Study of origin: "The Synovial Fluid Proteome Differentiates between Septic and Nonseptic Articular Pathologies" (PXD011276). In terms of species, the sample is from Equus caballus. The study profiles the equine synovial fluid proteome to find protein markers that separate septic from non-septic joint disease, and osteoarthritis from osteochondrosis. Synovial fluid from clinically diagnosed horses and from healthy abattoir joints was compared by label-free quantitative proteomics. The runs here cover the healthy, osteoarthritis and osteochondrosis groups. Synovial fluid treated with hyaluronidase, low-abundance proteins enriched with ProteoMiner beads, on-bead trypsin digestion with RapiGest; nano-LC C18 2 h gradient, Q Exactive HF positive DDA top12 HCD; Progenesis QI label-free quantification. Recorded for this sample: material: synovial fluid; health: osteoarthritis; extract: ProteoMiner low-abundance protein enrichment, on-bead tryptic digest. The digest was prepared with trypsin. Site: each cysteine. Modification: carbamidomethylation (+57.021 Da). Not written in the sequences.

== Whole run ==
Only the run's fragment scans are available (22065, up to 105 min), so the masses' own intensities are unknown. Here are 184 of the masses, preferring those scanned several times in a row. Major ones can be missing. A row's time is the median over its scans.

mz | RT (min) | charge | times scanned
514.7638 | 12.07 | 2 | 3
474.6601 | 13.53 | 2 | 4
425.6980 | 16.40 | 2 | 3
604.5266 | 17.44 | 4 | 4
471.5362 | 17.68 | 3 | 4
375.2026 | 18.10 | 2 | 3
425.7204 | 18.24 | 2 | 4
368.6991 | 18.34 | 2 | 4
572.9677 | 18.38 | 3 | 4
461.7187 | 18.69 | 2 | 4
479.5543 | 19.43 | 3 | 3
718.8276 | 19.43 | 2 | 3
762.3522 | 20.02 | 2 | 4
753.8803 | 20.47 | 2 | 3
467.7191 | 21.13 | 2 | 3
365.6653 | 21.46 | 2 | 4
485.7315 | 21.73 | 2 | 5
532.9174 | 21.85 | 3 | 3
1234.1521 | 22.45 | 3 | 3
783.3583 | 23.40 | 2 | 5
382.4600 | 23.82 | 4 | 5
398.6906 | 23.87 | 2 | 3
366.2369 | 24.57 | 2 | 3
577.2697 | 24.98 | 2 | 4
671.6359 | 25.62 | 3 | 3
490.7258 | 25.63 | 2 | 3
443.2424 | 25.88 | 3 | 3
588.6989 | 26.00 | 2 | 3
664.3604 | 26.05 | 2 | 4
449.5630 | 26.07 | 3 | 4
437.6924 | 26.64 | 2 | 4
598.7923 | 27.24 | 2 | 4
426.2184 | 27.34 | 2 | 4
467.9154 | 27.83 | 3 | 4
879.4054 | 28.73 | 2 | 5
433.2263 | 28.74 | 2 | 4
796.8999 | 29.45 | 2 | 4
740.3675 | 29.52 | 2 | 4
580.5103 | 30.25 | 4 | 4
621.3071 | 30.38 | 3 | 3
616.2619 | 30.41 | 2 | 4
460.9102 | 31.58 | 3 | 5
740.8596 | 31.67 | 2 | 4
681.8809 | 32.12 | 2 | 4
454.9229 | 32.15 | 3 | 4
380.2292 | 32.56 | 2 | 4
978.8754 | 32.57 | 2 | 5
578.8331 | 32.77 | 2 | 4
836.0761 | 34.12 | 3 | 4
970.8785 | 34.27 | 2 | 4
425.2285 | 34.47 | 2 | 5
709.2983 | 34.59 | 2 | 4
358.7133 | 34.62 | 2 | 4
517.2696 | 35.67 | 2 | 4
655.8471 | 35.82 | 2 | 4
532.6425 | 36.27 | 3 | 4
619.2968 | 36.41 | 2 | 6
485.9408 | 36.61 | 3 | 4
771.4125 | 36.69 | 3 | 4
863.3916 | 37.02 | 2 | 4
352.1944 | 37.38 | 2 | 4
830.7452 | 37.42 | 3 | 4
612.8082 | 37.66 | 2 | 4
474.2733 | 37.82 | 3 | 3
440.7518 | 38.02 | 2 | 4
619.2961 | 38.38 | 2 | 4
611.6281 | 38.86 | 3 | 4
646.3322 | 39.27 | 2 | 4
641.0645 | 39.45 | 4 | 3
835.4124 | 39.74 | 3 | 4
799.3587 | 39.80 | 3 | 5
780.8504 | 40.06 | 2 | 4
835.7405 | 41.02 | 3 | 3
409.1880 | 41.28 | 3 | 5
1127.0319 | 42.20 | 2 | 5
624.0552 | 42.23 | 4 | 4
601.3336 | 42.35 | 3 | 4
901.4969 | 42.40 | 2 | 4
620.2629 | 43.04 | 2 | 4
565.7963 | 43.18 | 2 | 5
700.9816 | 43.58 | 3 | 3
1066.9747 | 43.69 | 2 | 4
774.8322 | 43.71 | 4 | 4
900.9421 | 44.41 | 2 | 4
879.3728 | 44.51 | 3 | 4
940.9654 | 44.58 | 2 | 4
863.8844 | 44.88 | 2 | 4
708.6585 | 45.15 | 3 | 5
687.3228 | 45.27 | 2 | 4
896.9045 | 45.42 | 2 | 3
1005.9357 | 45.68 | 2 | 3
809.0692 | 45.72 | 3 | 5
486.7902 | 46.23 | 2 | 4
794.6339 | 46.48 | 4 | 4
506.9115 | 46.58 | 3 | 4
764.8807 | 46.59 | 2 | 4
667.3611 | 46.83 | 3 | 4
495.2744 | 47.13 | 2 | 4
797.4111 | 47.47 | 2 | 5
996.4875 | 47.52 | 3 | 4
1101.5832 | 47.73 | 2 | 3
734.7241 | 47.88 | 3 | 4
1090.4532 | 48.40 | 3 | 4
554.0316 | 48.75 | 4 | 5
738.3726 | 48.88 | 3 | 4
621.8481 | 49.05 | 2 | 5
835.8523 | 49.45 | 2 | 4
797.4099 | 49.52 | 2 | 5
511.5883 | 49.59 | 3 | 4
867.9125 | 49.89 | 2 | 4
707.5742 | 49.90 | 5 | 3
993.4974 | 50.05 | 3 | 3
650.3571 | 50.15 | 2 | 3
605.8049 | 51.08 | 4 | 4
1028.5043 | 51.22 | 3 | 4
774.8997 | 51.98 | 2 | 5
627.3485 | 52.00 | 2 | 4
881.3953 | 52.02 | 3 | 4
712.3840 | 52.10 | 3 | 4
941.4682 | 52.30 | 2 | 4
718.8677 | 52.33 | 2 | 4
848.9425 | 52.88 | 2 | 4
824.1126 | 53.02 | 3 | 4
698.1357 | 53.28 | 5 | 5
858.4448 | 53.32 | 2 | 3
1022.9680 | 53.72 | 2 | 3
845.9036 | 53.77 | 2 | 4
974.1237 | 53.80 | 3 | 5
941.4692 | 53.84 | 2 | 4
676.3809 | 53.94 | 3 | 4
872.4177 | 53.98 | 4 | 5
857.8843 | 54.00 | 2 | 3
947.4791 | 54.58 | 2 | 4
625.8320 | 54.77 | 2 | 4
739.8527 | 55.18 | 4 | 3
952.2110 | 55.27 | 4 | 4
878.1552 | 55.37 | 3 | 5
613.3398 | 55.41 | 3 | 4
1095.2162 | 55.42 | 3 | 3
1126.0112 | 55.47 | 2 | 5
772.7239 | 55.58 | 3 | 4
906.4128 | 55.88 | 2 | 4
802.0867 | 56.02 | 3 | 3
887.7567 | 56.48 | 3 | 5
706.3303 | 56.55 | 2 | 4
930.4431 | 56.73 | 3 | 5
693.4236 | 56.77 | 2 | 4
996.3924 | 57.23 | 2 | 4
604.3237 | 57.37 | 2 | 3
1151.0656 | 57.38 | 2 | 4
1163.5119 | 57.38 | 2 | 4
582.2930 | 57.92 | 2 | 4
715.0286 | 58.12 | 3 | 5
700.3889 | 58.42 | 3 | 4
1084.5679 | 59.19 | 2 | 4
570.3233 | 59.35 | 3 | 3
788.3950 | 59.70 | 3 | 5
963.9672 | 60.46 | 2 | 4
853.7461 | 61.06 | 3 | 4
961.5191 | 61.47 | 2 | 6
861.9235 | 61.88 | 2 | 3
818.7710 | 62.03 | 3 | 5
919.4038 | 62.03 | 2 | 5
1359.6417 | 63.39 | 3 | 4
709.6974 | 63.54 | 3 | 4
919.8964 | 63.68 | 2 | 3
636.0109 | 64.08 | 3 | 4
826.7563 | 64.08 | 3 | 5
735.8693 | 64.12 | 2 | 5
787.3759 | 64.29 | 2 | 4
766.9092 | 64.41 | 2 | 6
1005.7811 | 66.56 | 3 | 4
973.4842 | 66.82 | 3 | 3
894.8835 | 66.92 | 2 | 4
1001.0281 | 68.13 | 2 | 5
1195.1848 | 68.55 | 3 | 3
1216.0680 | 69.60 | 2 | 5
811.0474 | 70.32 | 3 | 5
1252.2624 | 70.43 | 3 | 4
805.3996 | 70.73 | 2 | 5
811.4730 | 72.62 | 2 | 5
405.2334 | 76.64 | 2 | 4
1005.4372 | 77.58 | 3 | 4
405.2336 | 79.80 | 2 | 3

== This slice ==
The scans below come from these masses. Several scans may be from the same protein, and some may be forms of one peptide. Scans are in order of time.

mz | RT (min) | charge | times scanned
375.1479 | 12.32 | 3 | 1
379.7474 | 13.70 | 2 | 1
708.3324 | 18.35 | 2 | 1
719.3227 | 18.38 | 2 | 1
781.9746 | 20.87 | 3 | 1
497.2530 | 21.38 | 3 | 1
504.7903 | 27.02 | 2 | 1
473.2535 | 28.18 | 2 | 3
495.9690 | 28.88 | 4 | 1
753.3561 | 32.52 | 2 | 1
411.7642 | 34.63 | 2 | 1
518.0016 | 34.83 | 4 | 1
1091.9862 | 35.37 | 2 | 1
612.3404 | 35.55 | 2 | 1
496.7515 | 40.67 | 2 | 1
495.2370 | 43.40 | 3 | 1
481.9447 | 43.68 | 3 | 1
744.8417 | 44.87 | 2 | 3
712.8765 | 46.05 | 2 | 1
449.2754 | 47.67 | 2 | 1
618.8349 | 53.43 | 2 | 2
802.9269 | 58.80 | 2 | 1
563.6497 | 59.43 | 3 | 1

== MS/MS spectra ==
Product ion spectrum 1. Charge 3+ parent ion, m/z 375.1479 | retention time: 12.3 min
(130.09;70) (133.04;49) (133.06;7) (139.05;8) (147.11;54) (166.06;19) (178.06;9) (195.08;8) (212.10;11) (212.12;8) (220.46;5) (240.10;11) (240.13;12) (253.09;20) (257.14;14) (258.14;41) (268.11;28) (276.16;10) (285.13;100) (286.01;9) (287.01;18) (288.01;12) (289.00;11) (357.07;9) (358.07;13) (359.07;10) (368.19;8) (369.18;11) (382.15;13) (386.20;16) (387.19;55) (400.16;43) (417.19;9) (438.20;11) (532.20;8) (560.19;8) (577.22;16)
Assigned peaks: y1 +K 147.11, y2 +E 276.16, b2 +FH 285.13, b3 +D 400.16, b4 +C 560.19, y1-NH3 130.09, y2-H2O 258.14, y3-H2O 386.20, y3-NH3 387.19, b3-H2O 382.15, a2 257.14, a4 532.20, internal HD 253.09, immonium C(cam) 133.04
Best hit: FHDCCQEK (near certain)
Protein: Vitamin D-binding protein (GC, F6T0P6)

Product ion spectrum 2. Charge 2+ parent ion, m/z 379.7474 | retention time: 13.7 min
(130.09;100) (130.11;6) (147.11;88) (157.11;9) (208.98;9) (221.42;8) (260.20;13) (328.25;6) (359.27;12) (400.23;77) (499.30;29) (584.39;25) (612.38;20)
Assigned peaks: y1 +K 147.11, y2 +I 260.20, y3 +V 359.27, b4 400.23, b5 +V 499.30, b6 +I 612.38, y1-NH3 130.09, a6 584.39
Best hit: RATAVIK (very likely)
Protein: Titin (TTN, A0A5F5PKC5)

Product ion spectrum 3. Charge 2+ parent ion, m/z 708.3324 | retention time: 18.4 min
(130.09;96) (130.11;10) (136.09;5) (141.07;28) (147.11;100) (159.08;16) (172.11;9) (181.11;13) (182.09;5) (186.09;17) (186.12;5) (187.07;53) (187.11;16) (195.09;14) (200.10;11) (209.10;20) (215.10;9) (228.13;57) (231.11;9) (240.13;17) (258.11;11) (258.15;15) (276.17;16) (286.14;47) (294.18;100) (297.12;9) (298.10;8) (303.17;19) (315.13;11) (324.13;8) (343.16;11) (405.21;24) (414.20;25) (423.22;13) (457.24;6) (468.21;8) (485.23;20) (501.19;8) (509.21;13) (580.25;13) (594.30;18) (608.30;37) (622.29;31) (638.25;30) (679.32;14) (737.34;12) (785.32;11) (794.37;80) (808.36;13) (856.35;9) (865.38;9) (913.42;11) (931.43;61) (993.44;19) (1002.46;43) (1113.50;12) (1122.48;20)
Assigned peaks: y1 +K 147.11, y2 +F 294.18, y3 +E 423.22, y5 +GQ 608.30, y6 +E 737.34, y7 +G 794.37, y8 +H 931.43, y9 +A 1002.46, b2 +AD 187.07, b3 +V 286.14, b4 +Q 414.20, b5 +A 485.23, b6 +H 622.29, b7 +G 679.32, b8 +E 808.36, b9 +G 865.38, b10 +Q 993.44, b11 +E 1122.48, y1-NH3 130.09, y2-H2O 276.17, y3-H2O 405.21, y8-H2O 913.42, y10-NH3 1113.50, b5-NH3 468.21, a2 159.08, a3 258.15, a5 457.24, a6 594.30, internal QA-CO 172.11, internal AH-CO 181.11, internal GQ 186.09, internal DV-CO 187.11, internal HG 195.09, internal QA 200.10, internal AH 209.10, internal DV 215.10, internal VQ 228.13, internal QE 258.11, internal EGQ-H2O 297.12, internal EGQ 315.13, internal HGE 324.13, internal DVQ 343.16
Best hit: ADVQAHGEGQEFK (near certain)
Protein: Inter-alpha-trypsin inhibitor heavy chain H1 (ITIH1, A0A9L0S1S1)

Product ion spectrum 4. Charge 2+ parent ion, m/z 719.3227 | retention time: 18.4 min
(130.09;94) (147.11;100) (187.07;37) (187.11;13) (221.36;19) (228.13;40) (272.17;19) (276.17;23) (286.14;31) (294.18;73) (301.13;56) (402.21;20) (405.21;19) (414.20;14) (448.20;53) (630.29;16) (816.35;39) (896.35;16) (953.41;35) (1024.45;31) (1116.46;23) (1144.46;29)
Relative to scan 3, this peptide measures about 21.98 Da heavier. The peaks in common include scan 3's b2, b3, b4, y1 and y2. Moved by the same mass: that scan's b11 to 1144.46, y5 to 630.29, y7 to 816.35, y8 to 953.41, y9 to 1024.45.
Assigned peaks: y1 +K 147.11, y2 +F 294.18, y5 +GQE(+21.98) 630.29, y7 +GE 816.35, y8 +H 953.41, y9 +A 1024.45, b2 +AD 187.07, b3 +V 286.14, b4 +Q 414.20, b11 1144.46, y1-NH3 130.09, y2-H2O 276.17, a11 1116.46, internal VQ 228.13
Best hit: ADVQAHGEGQEFK with a sodium ion in place of a proton (+21.982 Da) (unlocalised) (very likely)
Protein: Inter-alpha-trypsin inhibitor heavy chain H1 (ITIH1, A0A9L0S1S1)

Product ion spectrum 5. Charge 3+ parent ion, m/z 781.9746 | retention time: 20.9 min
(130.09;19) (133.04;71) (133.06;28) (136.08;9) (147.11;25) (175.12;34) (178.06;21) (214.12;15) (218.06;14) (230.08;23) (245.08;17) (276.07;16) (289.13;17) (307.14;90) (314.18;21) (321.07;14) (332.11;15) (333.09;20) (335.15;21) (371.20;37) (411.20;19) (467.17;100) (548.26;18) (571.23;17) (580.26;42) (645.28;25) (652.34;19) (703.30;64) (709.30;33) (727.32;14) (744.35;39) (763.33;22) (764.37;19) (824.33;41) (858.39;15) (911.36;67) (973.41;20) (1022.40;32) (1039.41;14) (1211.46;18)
Assigned peaks: y1 +K 147.11, y2 +C 307.14, y3 +C 467.17, y4 +L 580.26, y5 +E 709.30, y6 +D 824.33, y7 +S 911.36, y8 +Q 1039.41, y10 +GD 1211.46, b3 +KNA 314.18, b6 +CNG 645.28, b7 +V 744.35, b8 +N 858.39, b9 +D 973.41, y1-NH3 130.09, y2-H2O 289.13, y8-NH3 1022.40, b5-NH3 571.23, b7-NH3 727.32, internal VN 214.12, internal CG 218.06, internal ND 230.08, internal DE 245.08, internal DC 276.07, internal CC 321.07, internal SDE 332.11, internal DCG 333.09, immonium C(cam) 133.04
Best hit: KNACNGVNDCGDQSDELCCK (near certain)
Protein: Complement factor I (CFI, A0A9L0RE17)

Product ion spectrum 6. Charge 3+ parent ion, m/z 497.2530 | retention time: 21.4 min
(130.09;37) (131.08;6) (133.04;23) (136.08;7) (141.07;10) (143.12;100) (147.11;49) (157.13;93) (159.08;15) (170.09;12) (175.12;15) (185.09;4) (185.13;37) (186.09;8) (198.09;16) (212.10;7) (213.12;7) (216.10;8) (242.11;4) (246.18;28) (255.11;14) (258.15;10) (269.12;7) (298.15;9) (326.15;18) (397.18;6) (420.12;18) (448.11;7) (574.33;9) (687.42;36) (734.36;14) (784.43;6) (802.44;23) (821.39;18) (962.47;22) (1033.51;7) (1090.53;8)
Assigned peaks: y1 +K 147.11, y2 +V 246.18, y6 687.42, y7 +N(+0.98) 802.44, y8 +C 962.47, y9 +A 1033.51, y10 +G 1090.53, b2 +LA 185.13, y1-NH3 130.09, y7-H2O 784.43, a2 157.13, internal GT-CO 131.08, internal GT-H2O 141.07, internal GT 159.08, internal AGG 186.09, internal GGT-H2O 198.09, internal GGT 216.10, immonium C(cam) 133.04
Best hit: LAGGTGACN(+0.98)GRVEVK (near certain)
Protein: CD5 molecule like (CD5L, A0A9L0TP99)

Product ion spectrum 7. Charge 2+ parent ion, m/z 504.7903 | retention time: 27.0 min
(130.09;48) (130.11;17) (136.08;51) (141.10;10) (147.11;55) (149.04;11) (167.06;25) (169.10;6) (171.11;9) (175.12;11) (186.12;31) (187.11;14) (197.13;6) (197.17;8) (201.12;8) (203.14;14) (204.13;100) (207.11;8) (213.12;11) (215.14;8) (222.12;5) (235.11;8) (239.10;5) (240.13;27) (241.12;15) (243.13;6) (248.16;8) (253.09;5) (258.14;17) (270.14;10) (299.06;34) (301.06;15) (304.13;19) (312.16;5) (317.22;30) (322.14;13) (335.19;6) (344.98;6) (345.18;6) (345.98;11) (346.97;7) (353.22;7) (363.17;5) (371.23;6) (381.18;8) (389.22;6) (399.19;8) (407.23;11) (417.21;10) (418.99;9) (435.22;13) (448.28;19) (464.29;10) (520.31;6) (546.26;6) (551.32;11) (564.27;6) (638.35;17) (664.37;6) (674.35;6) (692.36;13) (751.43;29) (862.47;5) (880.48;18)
Assigned peaks: y1 +K 147.11, y2 +G 204.13, y3 +I 317.22, y4 +F 464.29, y5 +S 551.32, y6 +S 638.35, y7 +L 751.43, y8 +E 880.48, b2 +KE 258.14, b3 +L 371.23, b6 +SSF 692.36, b8 +IG 862.47, y1-NH3 130.09, y2-H2O 186.12, y2-NH3 187.11, b2-H2O 240.13, b2-NH3 241.12, b3-H2O 353.22, b6-H2O 674.35, a6 664.37, internal IG 171.11, internal LS 201.12, internal SF-CO 207.11, internal EL-CO 215.14, internal SF 235.11, internal EL 243.13, internal SSF-H2O 304.13, internal SSF 322.14, internal LSSF 435.22
Best hit: KELSSFIGK (near certain)
Protein: Vitamin D-binding protein (GC, F6T0P6)

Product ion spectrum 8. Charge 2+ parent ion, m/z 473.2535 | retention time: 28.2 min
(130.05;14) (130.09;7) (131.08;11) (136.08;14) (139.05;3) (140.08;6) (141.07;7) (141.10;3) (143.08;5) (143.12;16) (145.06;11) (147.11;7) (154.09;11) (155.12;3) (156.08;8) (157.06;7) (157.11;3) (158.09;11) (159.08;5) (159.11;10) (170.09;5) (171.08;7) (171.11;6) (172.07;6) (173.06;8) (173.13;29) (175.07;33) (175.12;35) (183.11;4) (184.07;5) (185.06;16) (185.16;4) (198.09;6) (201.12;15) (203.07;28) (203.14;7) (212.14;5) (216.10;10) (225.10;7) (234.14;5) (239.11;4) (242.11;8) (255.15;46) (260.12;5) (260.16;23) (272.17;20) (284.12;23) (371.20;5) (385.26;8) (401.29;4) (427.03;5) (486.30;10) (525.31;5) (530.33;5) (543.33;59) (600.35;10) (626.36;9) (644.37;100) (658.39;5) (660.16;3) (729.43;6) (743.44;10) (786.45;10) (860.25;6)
Assigned peaks: y1 +R 175.12, y2 +P 272.17, y3 +L 385.26, y4 +T 486.30, y5 +G 543.33, y6 +T 644.37, y7 +V 743.44, b2 +DS 203.07, y1-H2O 157.11, y1-NH3 158.09, y2-NH3 255.15, y5-H2O 525.31, y6-H2O 626.36, b2-H2O 185.06, b3-H2O 284.12, a2 175.07, internal TG-CO 131.08, internal TG-H2O 141.07, internal TG 159.08, internal VT-CO 173.13, internal VT-H2O 183.11, internal VT 201.12, internal TGT-H2O 242.11, internal TGT 260.12
Best hit: DSVTGTLPR (near certain)
Protein: Kallikrein B1 (KLKB1, A0A9L0S4R5)

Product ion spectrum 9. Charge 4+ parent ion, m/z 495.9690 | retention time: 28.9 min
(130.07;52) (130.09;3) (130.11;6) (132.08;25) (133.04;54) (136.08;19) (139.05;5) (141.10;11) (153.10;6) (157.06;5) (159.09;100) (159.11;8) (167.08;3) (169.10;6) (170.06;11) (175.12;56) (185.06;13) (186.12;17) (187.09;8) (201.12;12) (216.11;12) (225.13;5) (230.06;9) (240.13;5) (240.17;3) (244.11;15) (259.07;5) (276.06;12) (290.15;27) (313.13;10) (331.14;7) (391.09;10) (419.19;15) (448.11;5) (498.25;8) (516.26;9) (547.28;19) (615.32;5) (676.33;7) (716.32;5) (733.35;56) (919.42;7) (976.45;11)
Assigned peaks: y1 +R 175.12, y2 +D 290.15, y3 +E 419.19, y4 +K 547.28, y5 +E 676.33, y6 +G 733.35, y7 +W 919.42, y8 +G 976.45, b2 +GK 186.12, b5 +WGS 516.26, b6 +V 615.32, y6-NH3 716.32, b2-NH3 169.10, b5-H2O 498.25, internal WG-CO 216.11, internal WG 244.11, internal CD 276.06, internal WGS-H2O 313.13, internal WGS 331.14, internal CDD 391.09, internal CDDG 448.11, immonium C(cam) 133.04, immonium W 159.09
Best hit: GKWGSVCDDGWGEKEDR (near certain)
Protein: CD5 molecule like (CD5L, A0A9L0TP99)

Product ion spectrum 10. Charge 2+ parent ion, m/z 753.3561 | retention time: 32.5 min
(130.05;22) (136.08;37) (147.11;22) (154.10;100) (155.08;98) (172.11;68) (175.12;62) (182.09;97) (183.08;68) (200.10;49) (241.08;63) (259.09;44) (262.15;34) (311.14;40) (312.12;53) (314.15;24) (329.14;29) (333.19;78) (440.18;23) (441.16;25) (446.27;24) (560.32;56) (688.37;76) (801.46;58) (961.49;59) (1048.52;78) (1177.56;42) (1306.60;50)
Assigned peaks: y1 +R 175.12, y2 +S 262.15, y3 +A 333.19, y4 +L 446.27, y5 +N 560.32, y6 +Q 688.37, y7 +L 801.46, y8 +C 961.49, y9 +S 1048.52, y10 +E 1177.56, y11 +E 1306.60, b2 +QA 200.10, b3 +E 329.14, b2-H2O 182.09, b2-NH3 183.08, b3-H2O 311.14, b3-NH3 312.12, b4-H2O 440.18, b4-NH3 441.16, a2 172.11, internal EE-H2O 241.08, internal EE 259.09
Best hit: QAEESCLQNLASR (near certain)
Protein: Apolipoprotein A-II (APOA2, P83704)

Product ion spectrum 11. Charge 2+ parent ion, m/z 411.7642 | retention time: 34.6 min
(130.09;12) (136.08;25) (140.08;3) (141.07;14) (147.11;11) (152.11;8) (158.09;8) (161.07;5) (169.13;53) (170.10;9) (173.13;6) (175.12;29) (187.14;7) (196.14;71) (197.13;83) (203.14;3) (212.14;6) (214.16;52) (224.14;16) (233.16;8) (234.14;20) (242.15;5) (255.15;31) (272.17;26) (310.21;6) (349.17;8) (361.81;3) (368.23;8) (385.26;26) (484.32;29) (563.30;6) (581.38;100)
Assigned peaks: y1 +R 175.12, y2 +P 272.17, y3 +L 385.26, y4 +V 484.32, y5 +P 581.38, b2 +QL 242.15, y1-NH3 158.09, y2-NH3 255.15, y3-NH3 368.23, b2-H2O 224.14, a2 214.16, internal PV-CO 169.13, internal PV 197.13, internal LPV 310.21
Best hit: QLPVLPR (near certain)
Protein: Fibulin-2 (FBLN2, F6YCN2)

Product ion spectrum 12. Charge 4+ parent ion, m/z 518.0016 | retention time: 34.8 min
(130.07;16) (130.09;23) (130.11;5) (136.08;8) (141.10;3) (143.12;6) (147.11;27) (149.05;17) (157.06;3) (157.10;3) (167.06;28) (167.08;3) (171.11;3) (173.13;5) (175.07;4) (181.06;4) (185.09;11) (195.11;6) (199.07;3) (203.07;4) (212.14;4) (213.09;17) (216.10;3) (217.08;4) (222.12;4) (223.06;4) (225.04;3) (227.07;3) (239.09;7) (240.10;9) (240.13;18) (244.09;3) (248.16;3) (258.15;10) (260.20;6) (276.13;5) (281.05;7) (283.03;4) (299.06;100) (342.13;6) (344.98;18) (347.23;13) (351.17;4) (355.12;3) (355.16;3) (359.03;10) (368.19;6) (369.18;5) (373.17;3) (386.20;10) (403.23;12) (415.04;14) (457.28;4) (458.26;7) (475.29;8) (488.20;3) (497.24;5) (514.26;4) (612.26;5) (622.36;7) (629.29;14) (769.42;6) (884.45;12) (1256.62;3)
Assigned peaks: y1 +K 147.11, y2 +L 260.20, y3 +S 347.23, y4 +Q 475.29, y5 +F 622.36, y6 +F 769.42, y7 +D 884.45, y10 +DEK 1256.62, b2 +KE 258.15, b3 +Q 386.20, b4 +Q 514.26, b5 +D 629.29, y1-NH3 130.09, y4-H2O 457.28, y4-NH3 458.26, b2-H2O 240.13, b3-H2O 368.19, b3-NH3 369.18, b3-NH3++ 185.09, b4-NH3 497.24, b5-NH3 612.26, internal PDE 342.13, internal DEK-H2O 355.16, internal DEK 373.17, internal DEKD 488.20
Best hit: KEQQDSPDEKDFFQSLK (near certain)
Protein: Serpin family F member 2 (SERPINF2, A0A9L0TER8)

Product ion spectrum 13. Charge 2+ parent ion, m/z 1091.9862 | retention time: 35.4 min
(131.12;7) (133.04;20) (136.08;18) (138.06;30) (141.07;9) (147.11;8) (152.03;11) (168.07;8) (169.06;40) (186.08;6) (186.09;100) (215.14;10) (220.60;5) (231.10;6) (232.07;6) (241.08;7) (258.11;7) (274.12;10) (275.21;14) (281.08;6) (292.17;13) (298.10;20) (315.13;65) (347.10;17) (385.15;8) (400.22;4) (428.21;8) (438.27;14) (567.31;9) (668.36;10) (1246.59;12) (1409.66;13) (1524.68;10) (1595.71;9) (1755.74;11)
Assigned peaks: y1 +K 147.11, y2 +K 275.21, y3 +Y 438.27, y4 +E 567.31, y5 +T 668.36, y10 1246.59, y11 +Y 1409.66, y12 +D 1524.68, y13 +A 1595.71, y14 +C 1755.74, b2 +GQ 186.09, b3 +E 315.13, b4 +L 428.21, b2-NH3 169.06, b3-NH3 298.10, a4 400.22, internal TE 231.10, internal CA 232.07, internal QE 258.11, internal LC 274.12, internal YK 292.17, internal CAD 347.10, immonium C(cam) 133.04, immonium Y 136.08
Best hit: GQELCADYSENTFTEYKK (near certain)
Protein: Vitamin D-binding protein (GC, F6T0P6)

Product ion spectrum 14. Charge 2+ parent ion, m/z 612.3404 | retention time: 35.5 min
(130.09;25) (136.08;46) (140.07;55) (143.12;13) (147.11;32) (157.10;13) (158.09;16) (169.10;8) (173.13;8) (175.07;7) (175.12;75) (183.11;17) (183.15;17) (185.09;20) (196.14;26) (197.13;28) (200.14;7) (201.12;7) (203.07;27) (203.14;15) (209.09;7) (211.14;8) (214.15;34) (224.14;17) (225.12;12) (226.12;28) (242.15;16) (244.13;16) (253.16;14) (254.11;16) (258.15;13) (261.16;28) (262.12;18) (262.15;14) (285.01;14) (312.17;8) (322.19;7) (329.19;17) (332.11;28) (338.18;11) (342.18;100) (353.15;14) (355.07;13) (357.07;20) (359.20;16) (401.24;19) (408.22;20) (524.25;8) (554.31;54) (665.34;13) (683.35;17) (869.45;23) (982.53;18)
Assigned peaks: y1 +R 175.12, y3 +PG 329.19, y6 +PGA 554.31, y7 +E 683.35, y7++ 342.18, y9 +SV 869.45, y10 +L 982.53, b2 +QL 242.15, y1-NH3 158.09, y3-NH3 312.17, y7-H2O 665.34, b2-H2O 224.14, b2-NH3 225.12, a2 214.15, internal PGA 226.12
Best hit: QLLSVEPGAPGR (very likely)
Protein: Beta-1,4-N-acetyl-galactosaminyltransferase 1 (B4GALNT1, A0A3Q2GXU4)

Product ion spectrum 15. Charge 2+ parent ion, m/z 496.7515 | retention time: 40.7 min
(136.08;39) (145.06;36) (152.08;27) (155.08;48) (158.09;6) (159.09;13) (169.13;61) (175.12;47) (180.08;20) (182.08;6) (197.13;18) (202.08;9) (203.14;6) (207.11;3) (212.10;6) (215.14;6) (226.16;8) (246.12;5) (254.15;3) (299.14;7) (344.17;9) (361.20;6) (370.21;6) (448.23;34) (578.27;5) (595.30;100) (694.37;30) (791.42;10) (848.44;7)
Assigned peaks: y1 +R 175.12, y2 +W 361.20, y3 +S 448.23, y4 +F 595.30, y5 +V 694.37, y6 +P 791.42, y7 +G 848.44, b2 +SG 145.06, b3 +G 202.08, b4 +P 299.14, y1-NH3 158.09, y2-NH3 344.17, y4-NH3 578.27, internal GP 155.08, internal PV-CO 169.13, internal PV 197.13, internal GGP 212.10, internal GPV 254.15, immonium W 159.09
Best hit: SGGPVFSWR (near certain)
Protein: Inter-alpha-trypsin inhibitor heavy chain H1 (ITIH1, A0A9L0S1S1)

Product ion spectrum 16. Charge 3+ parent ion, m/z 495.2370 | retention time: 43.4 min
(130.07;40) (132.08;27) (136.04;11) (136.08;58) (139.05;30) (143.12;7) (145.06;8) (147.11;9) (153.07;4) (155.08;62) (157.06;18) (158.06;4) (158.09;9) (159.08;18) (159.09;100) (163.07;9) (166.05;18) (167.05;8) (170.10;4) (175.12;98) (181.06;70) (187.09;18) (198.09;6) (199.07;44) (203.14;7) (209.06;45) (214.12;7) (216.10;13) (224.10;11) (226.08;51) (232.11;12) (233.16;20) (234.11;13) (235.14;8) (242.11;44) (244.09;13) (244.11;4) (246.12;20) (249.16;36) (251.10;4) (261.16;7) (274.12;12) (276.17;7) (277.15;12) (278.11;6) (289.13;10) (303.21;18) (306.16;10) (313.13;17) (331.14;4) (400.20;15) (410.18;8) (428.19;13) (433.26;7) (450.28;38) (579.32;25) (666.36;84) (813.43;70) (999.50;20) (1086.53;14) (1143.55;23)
Assigned peaks: y1 +R 175.12, y2 +K 303.21, y3 +F 450.28, y4 +E 579.32, y5 +S 666.36, y6 +F 813.43, y7 +W 999.50, y8 +S 1086.53, y9 +G 1143.55, b2 +EN 244.09, y1-NH3 158.09, y3-NH3 433.26, b2-H2O 226.08, a2 216.10, internal GS 145.06, internal PG 155.08, internal PGS-H2O 224.10, internal PGS 242.11, internal SW-CO 246.12, internal SW 274.12, internal FK 276.17, internal GSW-H2O 313.13, internal GSW 331.14, internal PGSW 428.19, immonium W 159.09
Best hit: ENPGSWFSEFKR (near certain)
Protein: Collagen type V alpha 1 chain (COL5A1, A0A5F5PRZ7)

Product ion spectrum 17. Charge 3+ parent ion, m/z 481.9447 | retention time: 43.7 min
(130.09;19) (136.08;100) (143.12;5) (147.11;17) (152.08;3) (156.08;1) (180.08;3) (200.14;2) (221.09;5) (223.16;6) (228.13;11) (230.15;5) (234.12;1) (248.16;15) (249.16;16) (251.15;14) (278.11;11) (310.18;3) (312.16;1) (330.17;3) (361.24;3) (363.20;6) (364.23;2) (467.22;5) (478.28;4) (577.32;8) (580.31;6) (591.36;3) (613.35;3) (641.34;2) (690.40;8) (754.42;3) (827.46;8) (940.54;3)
Assigned peaks: y1 +K 147.11, y2 +T 248.16, y3 +I 361.24, y5 +SE 577.32, y6 +L 690.40, y7 +H 827.46, y8 +L 940.54, b7 754.42, y1-NH3 130.09, y2-H2O 230.15, a2 249.16, internal YG 221.09, internal LH-CO 223.16, internal GGI 228.13, internal LH 251.15, internal YGG 278.11, internal LSE-H2O 312.16, internal LSE 330.17, internal ILH 364.23, internal HLSE 467.22, immonium Y 136.08
Best hit: IYGGILHLSEITK (near certain)
Protein: Kallikrein B1 (KLKB1, A0A9L0S4R5)

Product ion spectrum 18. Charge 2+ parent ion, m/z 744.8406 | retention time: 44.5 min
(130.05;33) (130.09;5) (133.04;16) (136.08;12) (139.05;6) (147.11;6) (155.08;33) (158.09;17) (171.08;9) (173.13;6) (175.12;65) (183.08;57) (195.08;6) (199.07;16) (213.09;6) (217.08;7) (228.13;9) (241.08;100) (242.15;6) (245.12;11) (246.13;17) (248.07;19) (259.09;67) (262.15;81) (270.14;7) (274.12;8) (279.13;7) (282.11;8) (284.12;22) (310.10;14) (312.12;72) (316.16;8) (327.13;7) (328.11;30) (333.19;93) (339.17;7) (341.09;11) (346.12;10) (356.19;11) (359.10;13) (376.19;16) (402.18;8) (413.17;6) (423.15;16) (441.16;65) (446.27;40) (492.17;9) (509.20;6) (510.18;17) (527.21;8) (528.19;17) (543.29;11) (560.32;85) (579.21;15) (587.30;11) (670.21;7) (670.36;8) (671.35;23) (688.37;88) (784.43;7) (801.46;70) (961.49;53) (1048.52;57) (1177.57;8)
Compared with scan 10, the neutral mass is about 17.03 Da lighter. The peaks in common include that scan's y3, y4, y5, y6, y7, y8, y9 and y10. Moved by the same mass: scan 10's b2 to 183.08, b3 to 312.12.
Assigned peaks: y1 +R 175.12, y2 +S 262.15, y3 +A 333.19, y4 +L 446.27, y5 +N 560.32, y6 +Q 688.37, y7 +L 801.46, y8 +C 961.49, y9 +S 1048.52, y10 +E 1177.57, b2 +(-17.03)-QA 183.08, b3 +E 312.12, b4 +E 441.16, b5 +S 528.19, y1-NH3 158.09, y2-NH3 245.12, y3-NH3 316.16, y5-NH3 543.29, y6-H2O 670.36, y6-NH3 671.35, y7-NH3 784.43, b4-H2O 423.15, b5-H2O 510.18, b6-H2O 670.21, a2 155.08, a3 284.12, a4 413.17, internal ES-H2O 199.07, internal ES 217.08, internal NL 228.13, internal EE-H2O 241.08, internal LQ 242.15, internal CL-CO 246.13, internal SC 248.07, internal EE 259.09, internal CL 274.12, internal EES-H2O 328.11, internal EES 346.12, internal LQN 356.19, internal CLQ 402.18, immonium C(cam) 133.04
Best hit: (-17.03)-QAEESCLQNLASR (near certain)
Protein: Apolipoprotein A-II (APOA2, P83704)

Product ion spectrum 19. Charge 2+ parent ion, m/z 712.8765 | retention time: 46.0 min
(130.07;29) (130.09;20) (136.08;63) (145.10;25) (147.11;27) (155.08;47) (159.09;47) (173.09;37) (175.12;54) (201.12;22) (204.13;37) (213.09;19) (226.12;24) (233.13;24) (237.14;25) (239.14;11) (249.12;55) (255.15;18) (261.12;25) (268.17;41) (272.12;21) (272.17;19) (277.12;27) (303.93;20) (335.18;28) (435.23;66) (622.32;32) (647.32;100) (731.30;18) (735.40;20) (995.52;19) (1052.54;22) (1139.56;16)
Assigned peaks: y1 +K 147.11, y2 +G 204.13, y3 +M 335.18, y6 +TSV 622.32, y7 +L 735.40, y9 +PY 995.52, y10 +G 1052.54, b2 +AT 173.09, y1-NH3 130.09, b2-H2O 155.08, b3-H2O 268.17, a2 145.10, internal LS 201.12, internal PY-CO 233.13, internal PY 261.12, immonium Y 136.08
Best hit: ATLSGPYLTSVMGK (near certain)
Protein: Transcobalamin-2 (TCN2, A0A9L0TR27)

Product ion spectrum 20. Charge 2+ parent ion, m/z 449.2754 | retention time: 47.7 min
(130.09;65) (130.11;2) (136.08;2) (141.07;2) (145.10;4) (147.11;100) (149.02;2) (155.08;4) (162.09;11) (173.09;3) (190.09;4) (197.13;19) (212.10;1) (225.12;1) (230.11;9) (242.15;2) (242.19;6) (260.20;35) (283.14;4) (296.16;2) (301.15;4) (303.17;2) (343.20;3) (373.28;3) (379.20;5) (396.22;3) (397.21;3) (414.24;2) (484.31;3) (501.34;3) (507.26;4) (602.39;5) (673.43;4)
Assigned peaks: y1 +K 147.11, y2 +I 260.20, y3 +I 373.28, y4 +Q 501.34, y5 +T 602.39, y6 +A 673.43, b2 +(-17.03)-QL 225.12, b3 +A 296.16, b4 +T 397.21, y1-NH3 130.09, y2-H2O 242.19, y4-NH3 484.31, b4-H2O 379.20, b5-H2O 507.26, a2 197.13, internal AT-CO 145.10, internal AT-H2O 155.08, internal AT 173.09, internal TQ-H2O 212.10, internal TQ 230.11, internal QI 242.15, internal ATQ-H2O 283.14, internal ATQ 301.15, internal TQI 343.20, internal LATQ 414.24
Best hit: (-17.03)-QLATQIIK (near certain)
Protein: Inter-alpha-trypsin inhibitor heavy chain H1 (ITIH1, A0A9L0S1S1)

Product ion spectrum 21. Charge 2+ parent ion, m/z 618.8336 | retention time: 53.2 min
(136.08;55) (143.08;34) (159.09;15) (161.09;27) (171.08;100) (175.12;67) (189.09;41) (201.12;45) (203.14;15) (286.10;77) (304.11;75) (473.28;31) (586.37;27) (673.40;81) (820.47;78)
Assigned peaks: y1 +R 175.12, y4 +VAQ 473.28, y5 +L 586.37, y6 +S 673.40, y7 +F 820.47, b2 +ST 189.09, b3 +D 304.11, b2-H2O 171.08, b3-H2O 286.10, a2 161.09, internal SL 201.12
Best hit: STDLFSLVAQR (near certain)
Protein: Serpin family F member 2 (SERPINF2, A0A9L0TER8)

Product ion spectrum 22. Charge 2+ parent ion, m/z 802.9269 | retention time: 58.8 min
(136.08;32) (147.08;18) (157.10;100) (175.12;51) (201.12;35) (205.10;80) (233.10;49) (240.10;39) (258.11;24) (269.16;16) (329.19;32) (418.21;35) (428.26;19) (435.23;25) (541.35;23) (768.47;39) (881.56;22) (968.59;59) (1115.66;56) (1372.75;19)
Assigned peaks: y1 +R 175.12, y3 +GP 329.19, y4 +V 428.26, y5 +I 541.35, y7 +NL 768.47, y8 +I 881.56, y9 +S 968.59, y10 +F 1115.66, y12 +EQ 1372.75, b2 +TM 233.10, a2 205.10, internal VG 157.10, internal SI 201.12, internal EQ-H2O 240.10, internal EQ 258.11
Best hit: TMEQFSINLIVGPR (near certain)
Protein: Inter-alpha-trypsin inhibitor heavy chain H1 (ITIH1, A0A9L0S1S1)

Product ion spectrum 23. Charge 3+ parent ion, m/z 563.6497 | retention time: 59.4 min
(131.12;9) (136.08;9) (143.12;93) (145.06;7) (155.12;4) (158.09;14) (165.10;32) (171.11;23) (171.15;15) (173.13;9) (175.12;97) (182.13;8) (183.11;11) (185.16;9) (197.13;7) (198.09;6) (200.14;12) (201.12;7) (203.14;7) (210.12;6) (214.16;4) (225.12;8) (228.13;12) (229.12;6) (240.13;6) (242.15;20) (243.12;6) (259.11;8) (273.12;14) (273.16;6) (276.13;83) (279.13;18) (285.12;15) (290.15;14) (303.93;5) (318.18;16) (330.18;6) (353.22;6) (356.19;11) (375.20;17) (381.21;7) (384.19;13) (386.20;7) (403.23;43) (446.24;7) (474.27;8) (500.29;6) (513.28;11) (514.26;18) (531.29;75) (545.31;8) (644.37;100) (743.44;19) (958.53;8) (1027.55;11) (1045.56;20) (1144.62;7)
Assigned peaks: y1 +R 175.12, y2 +D 290.15, y3 +L 403.23, y4 +Q 531.29, y6 +VL 743.44, y9 +GGT 958.53, y11 +VS 1144.62, b2 +GI 171.11, b3 +F 318.18, b4 +Q 446.24, b5 +V 545.31, b6 +V 644.37, b11 1045.56, y1-NH3 158.09, y2-NH3 273.12, y3-NH3 386.20, y4-H2O 513.28, y4-NH3 514.26, b11-H2O 1027.55, a2 143.12, internal SG 145.06, internal TV-CO 173.13, internal TV-H2O 183.11, internal QV-CO 200.14, internal TV 201.12, internal LQ-CO 214.16, internal QV 228.13, internal LD 229.12, internal LQ 242.15, internal FQ 276.13, internal FQV 375.20, internal FQVV 474.27
Best hit: GIFQVVSGGTVLQLDR (near certain)
Protein: Complement C1q subcomponent subunit A (C1QA, A0A9L0RPF6)

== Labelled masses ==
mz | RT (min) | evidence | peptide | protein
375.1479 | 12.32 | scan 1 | FHDCCQEK | Vitamin D-binding protein (F6T0P6)
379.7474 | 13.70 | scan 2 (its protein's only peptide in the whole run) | RATAVIK | TTN (rests on one peptide)
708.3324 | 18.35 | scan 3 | ADVQAHGEGQEFK | ITIH1
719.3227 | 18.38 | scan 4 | ADVQAHGEGQEFK with a sodium ion in place of a proton (+21.982 Da); the site is not settled | ITIH1
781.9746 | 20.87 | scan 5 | KNACNGVNDCGDQSDELCCK | CFI
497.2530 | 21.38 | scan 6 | LAGGTGACN(+0.98)GRVEVK | CD5L
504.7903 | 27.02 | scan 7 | KELSSFIGK | Vitamin D-binding protein (F6T0P6)
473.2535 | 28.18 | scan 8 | DSVTGTLPR | KLKB1
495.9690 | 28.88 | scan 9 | GKWGSVCDDGWGEKEDR | CD5L
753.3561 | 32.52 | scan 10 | QAEESCLQNLASR | APOA2
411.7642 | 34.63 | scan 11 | QLPVLPR | FBLN2
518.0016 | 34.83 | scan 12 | KEQQDSPDEKDFFQSLK | SERPINF2
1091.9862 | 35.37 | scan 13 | GQELCADYSENTFTEYKK | Vitamin D-binding protein (F6T0P6)
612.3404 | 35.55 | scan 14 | QLLSVEPGAPGR | B4GALNT1
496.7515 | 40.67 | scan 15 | SGGPVFSWR | ITIH1
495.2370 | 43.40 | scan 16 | ENPGSWFSEFKR | COL5A1
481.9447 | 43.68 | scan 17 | IYGGILHLSEITK | KLKB1
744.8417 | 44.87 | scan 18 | (-17.03)-QAEESCLQNLASR | APOA2
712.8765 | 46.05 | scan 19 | ATLSGPYLTSVMGK | TCN2
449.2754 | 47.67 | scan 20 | (-17.03)-QLATQIIK | ITIH1
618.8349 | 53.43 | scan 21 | STDLFSLVAQR | SERPINF2
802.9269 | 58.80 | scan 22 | TMEQFSINLIVGPR | ITIH1
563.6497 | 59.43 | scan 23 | GIFQVVSGGTVLQLDR | C1QA

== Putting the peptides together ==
- Scans 1, 7 and 13: 3 peptides of Vitamin D-binding protein (GC, F6T0P6). These scans cover residues 310-317 and 408-434 of its 488 residues.
- Scans 3, 4, 15, 20 and 22: 4 peptides of Inter-alpha-trypsin inhibitor heavy chain H1 (ITIH1, A0A9L0S1S1). These scans cover residues 141-154, 214-221, 524-536 and 756-764 of its 908 residues.
- Scans 6 and 9: 2 peptides of CD5 molecule like (CD5L, A0A9L0TP99). These scans cover residues 174-188 and 297-313 of its 389 residues.
- Scans 8 and 17: 2 peptides of Kallikrein B1 (KLKB1, A0A9L0S4R5). These scans cover residues 81-89 and 447-459 of its 637 residues.
- Scans 12 and 21: 2 peptides of Serpin family F member 2 (SERPINF2, A0A9L0TER8). These scans cover residues 154-164 and 509-525 of its 555 residues.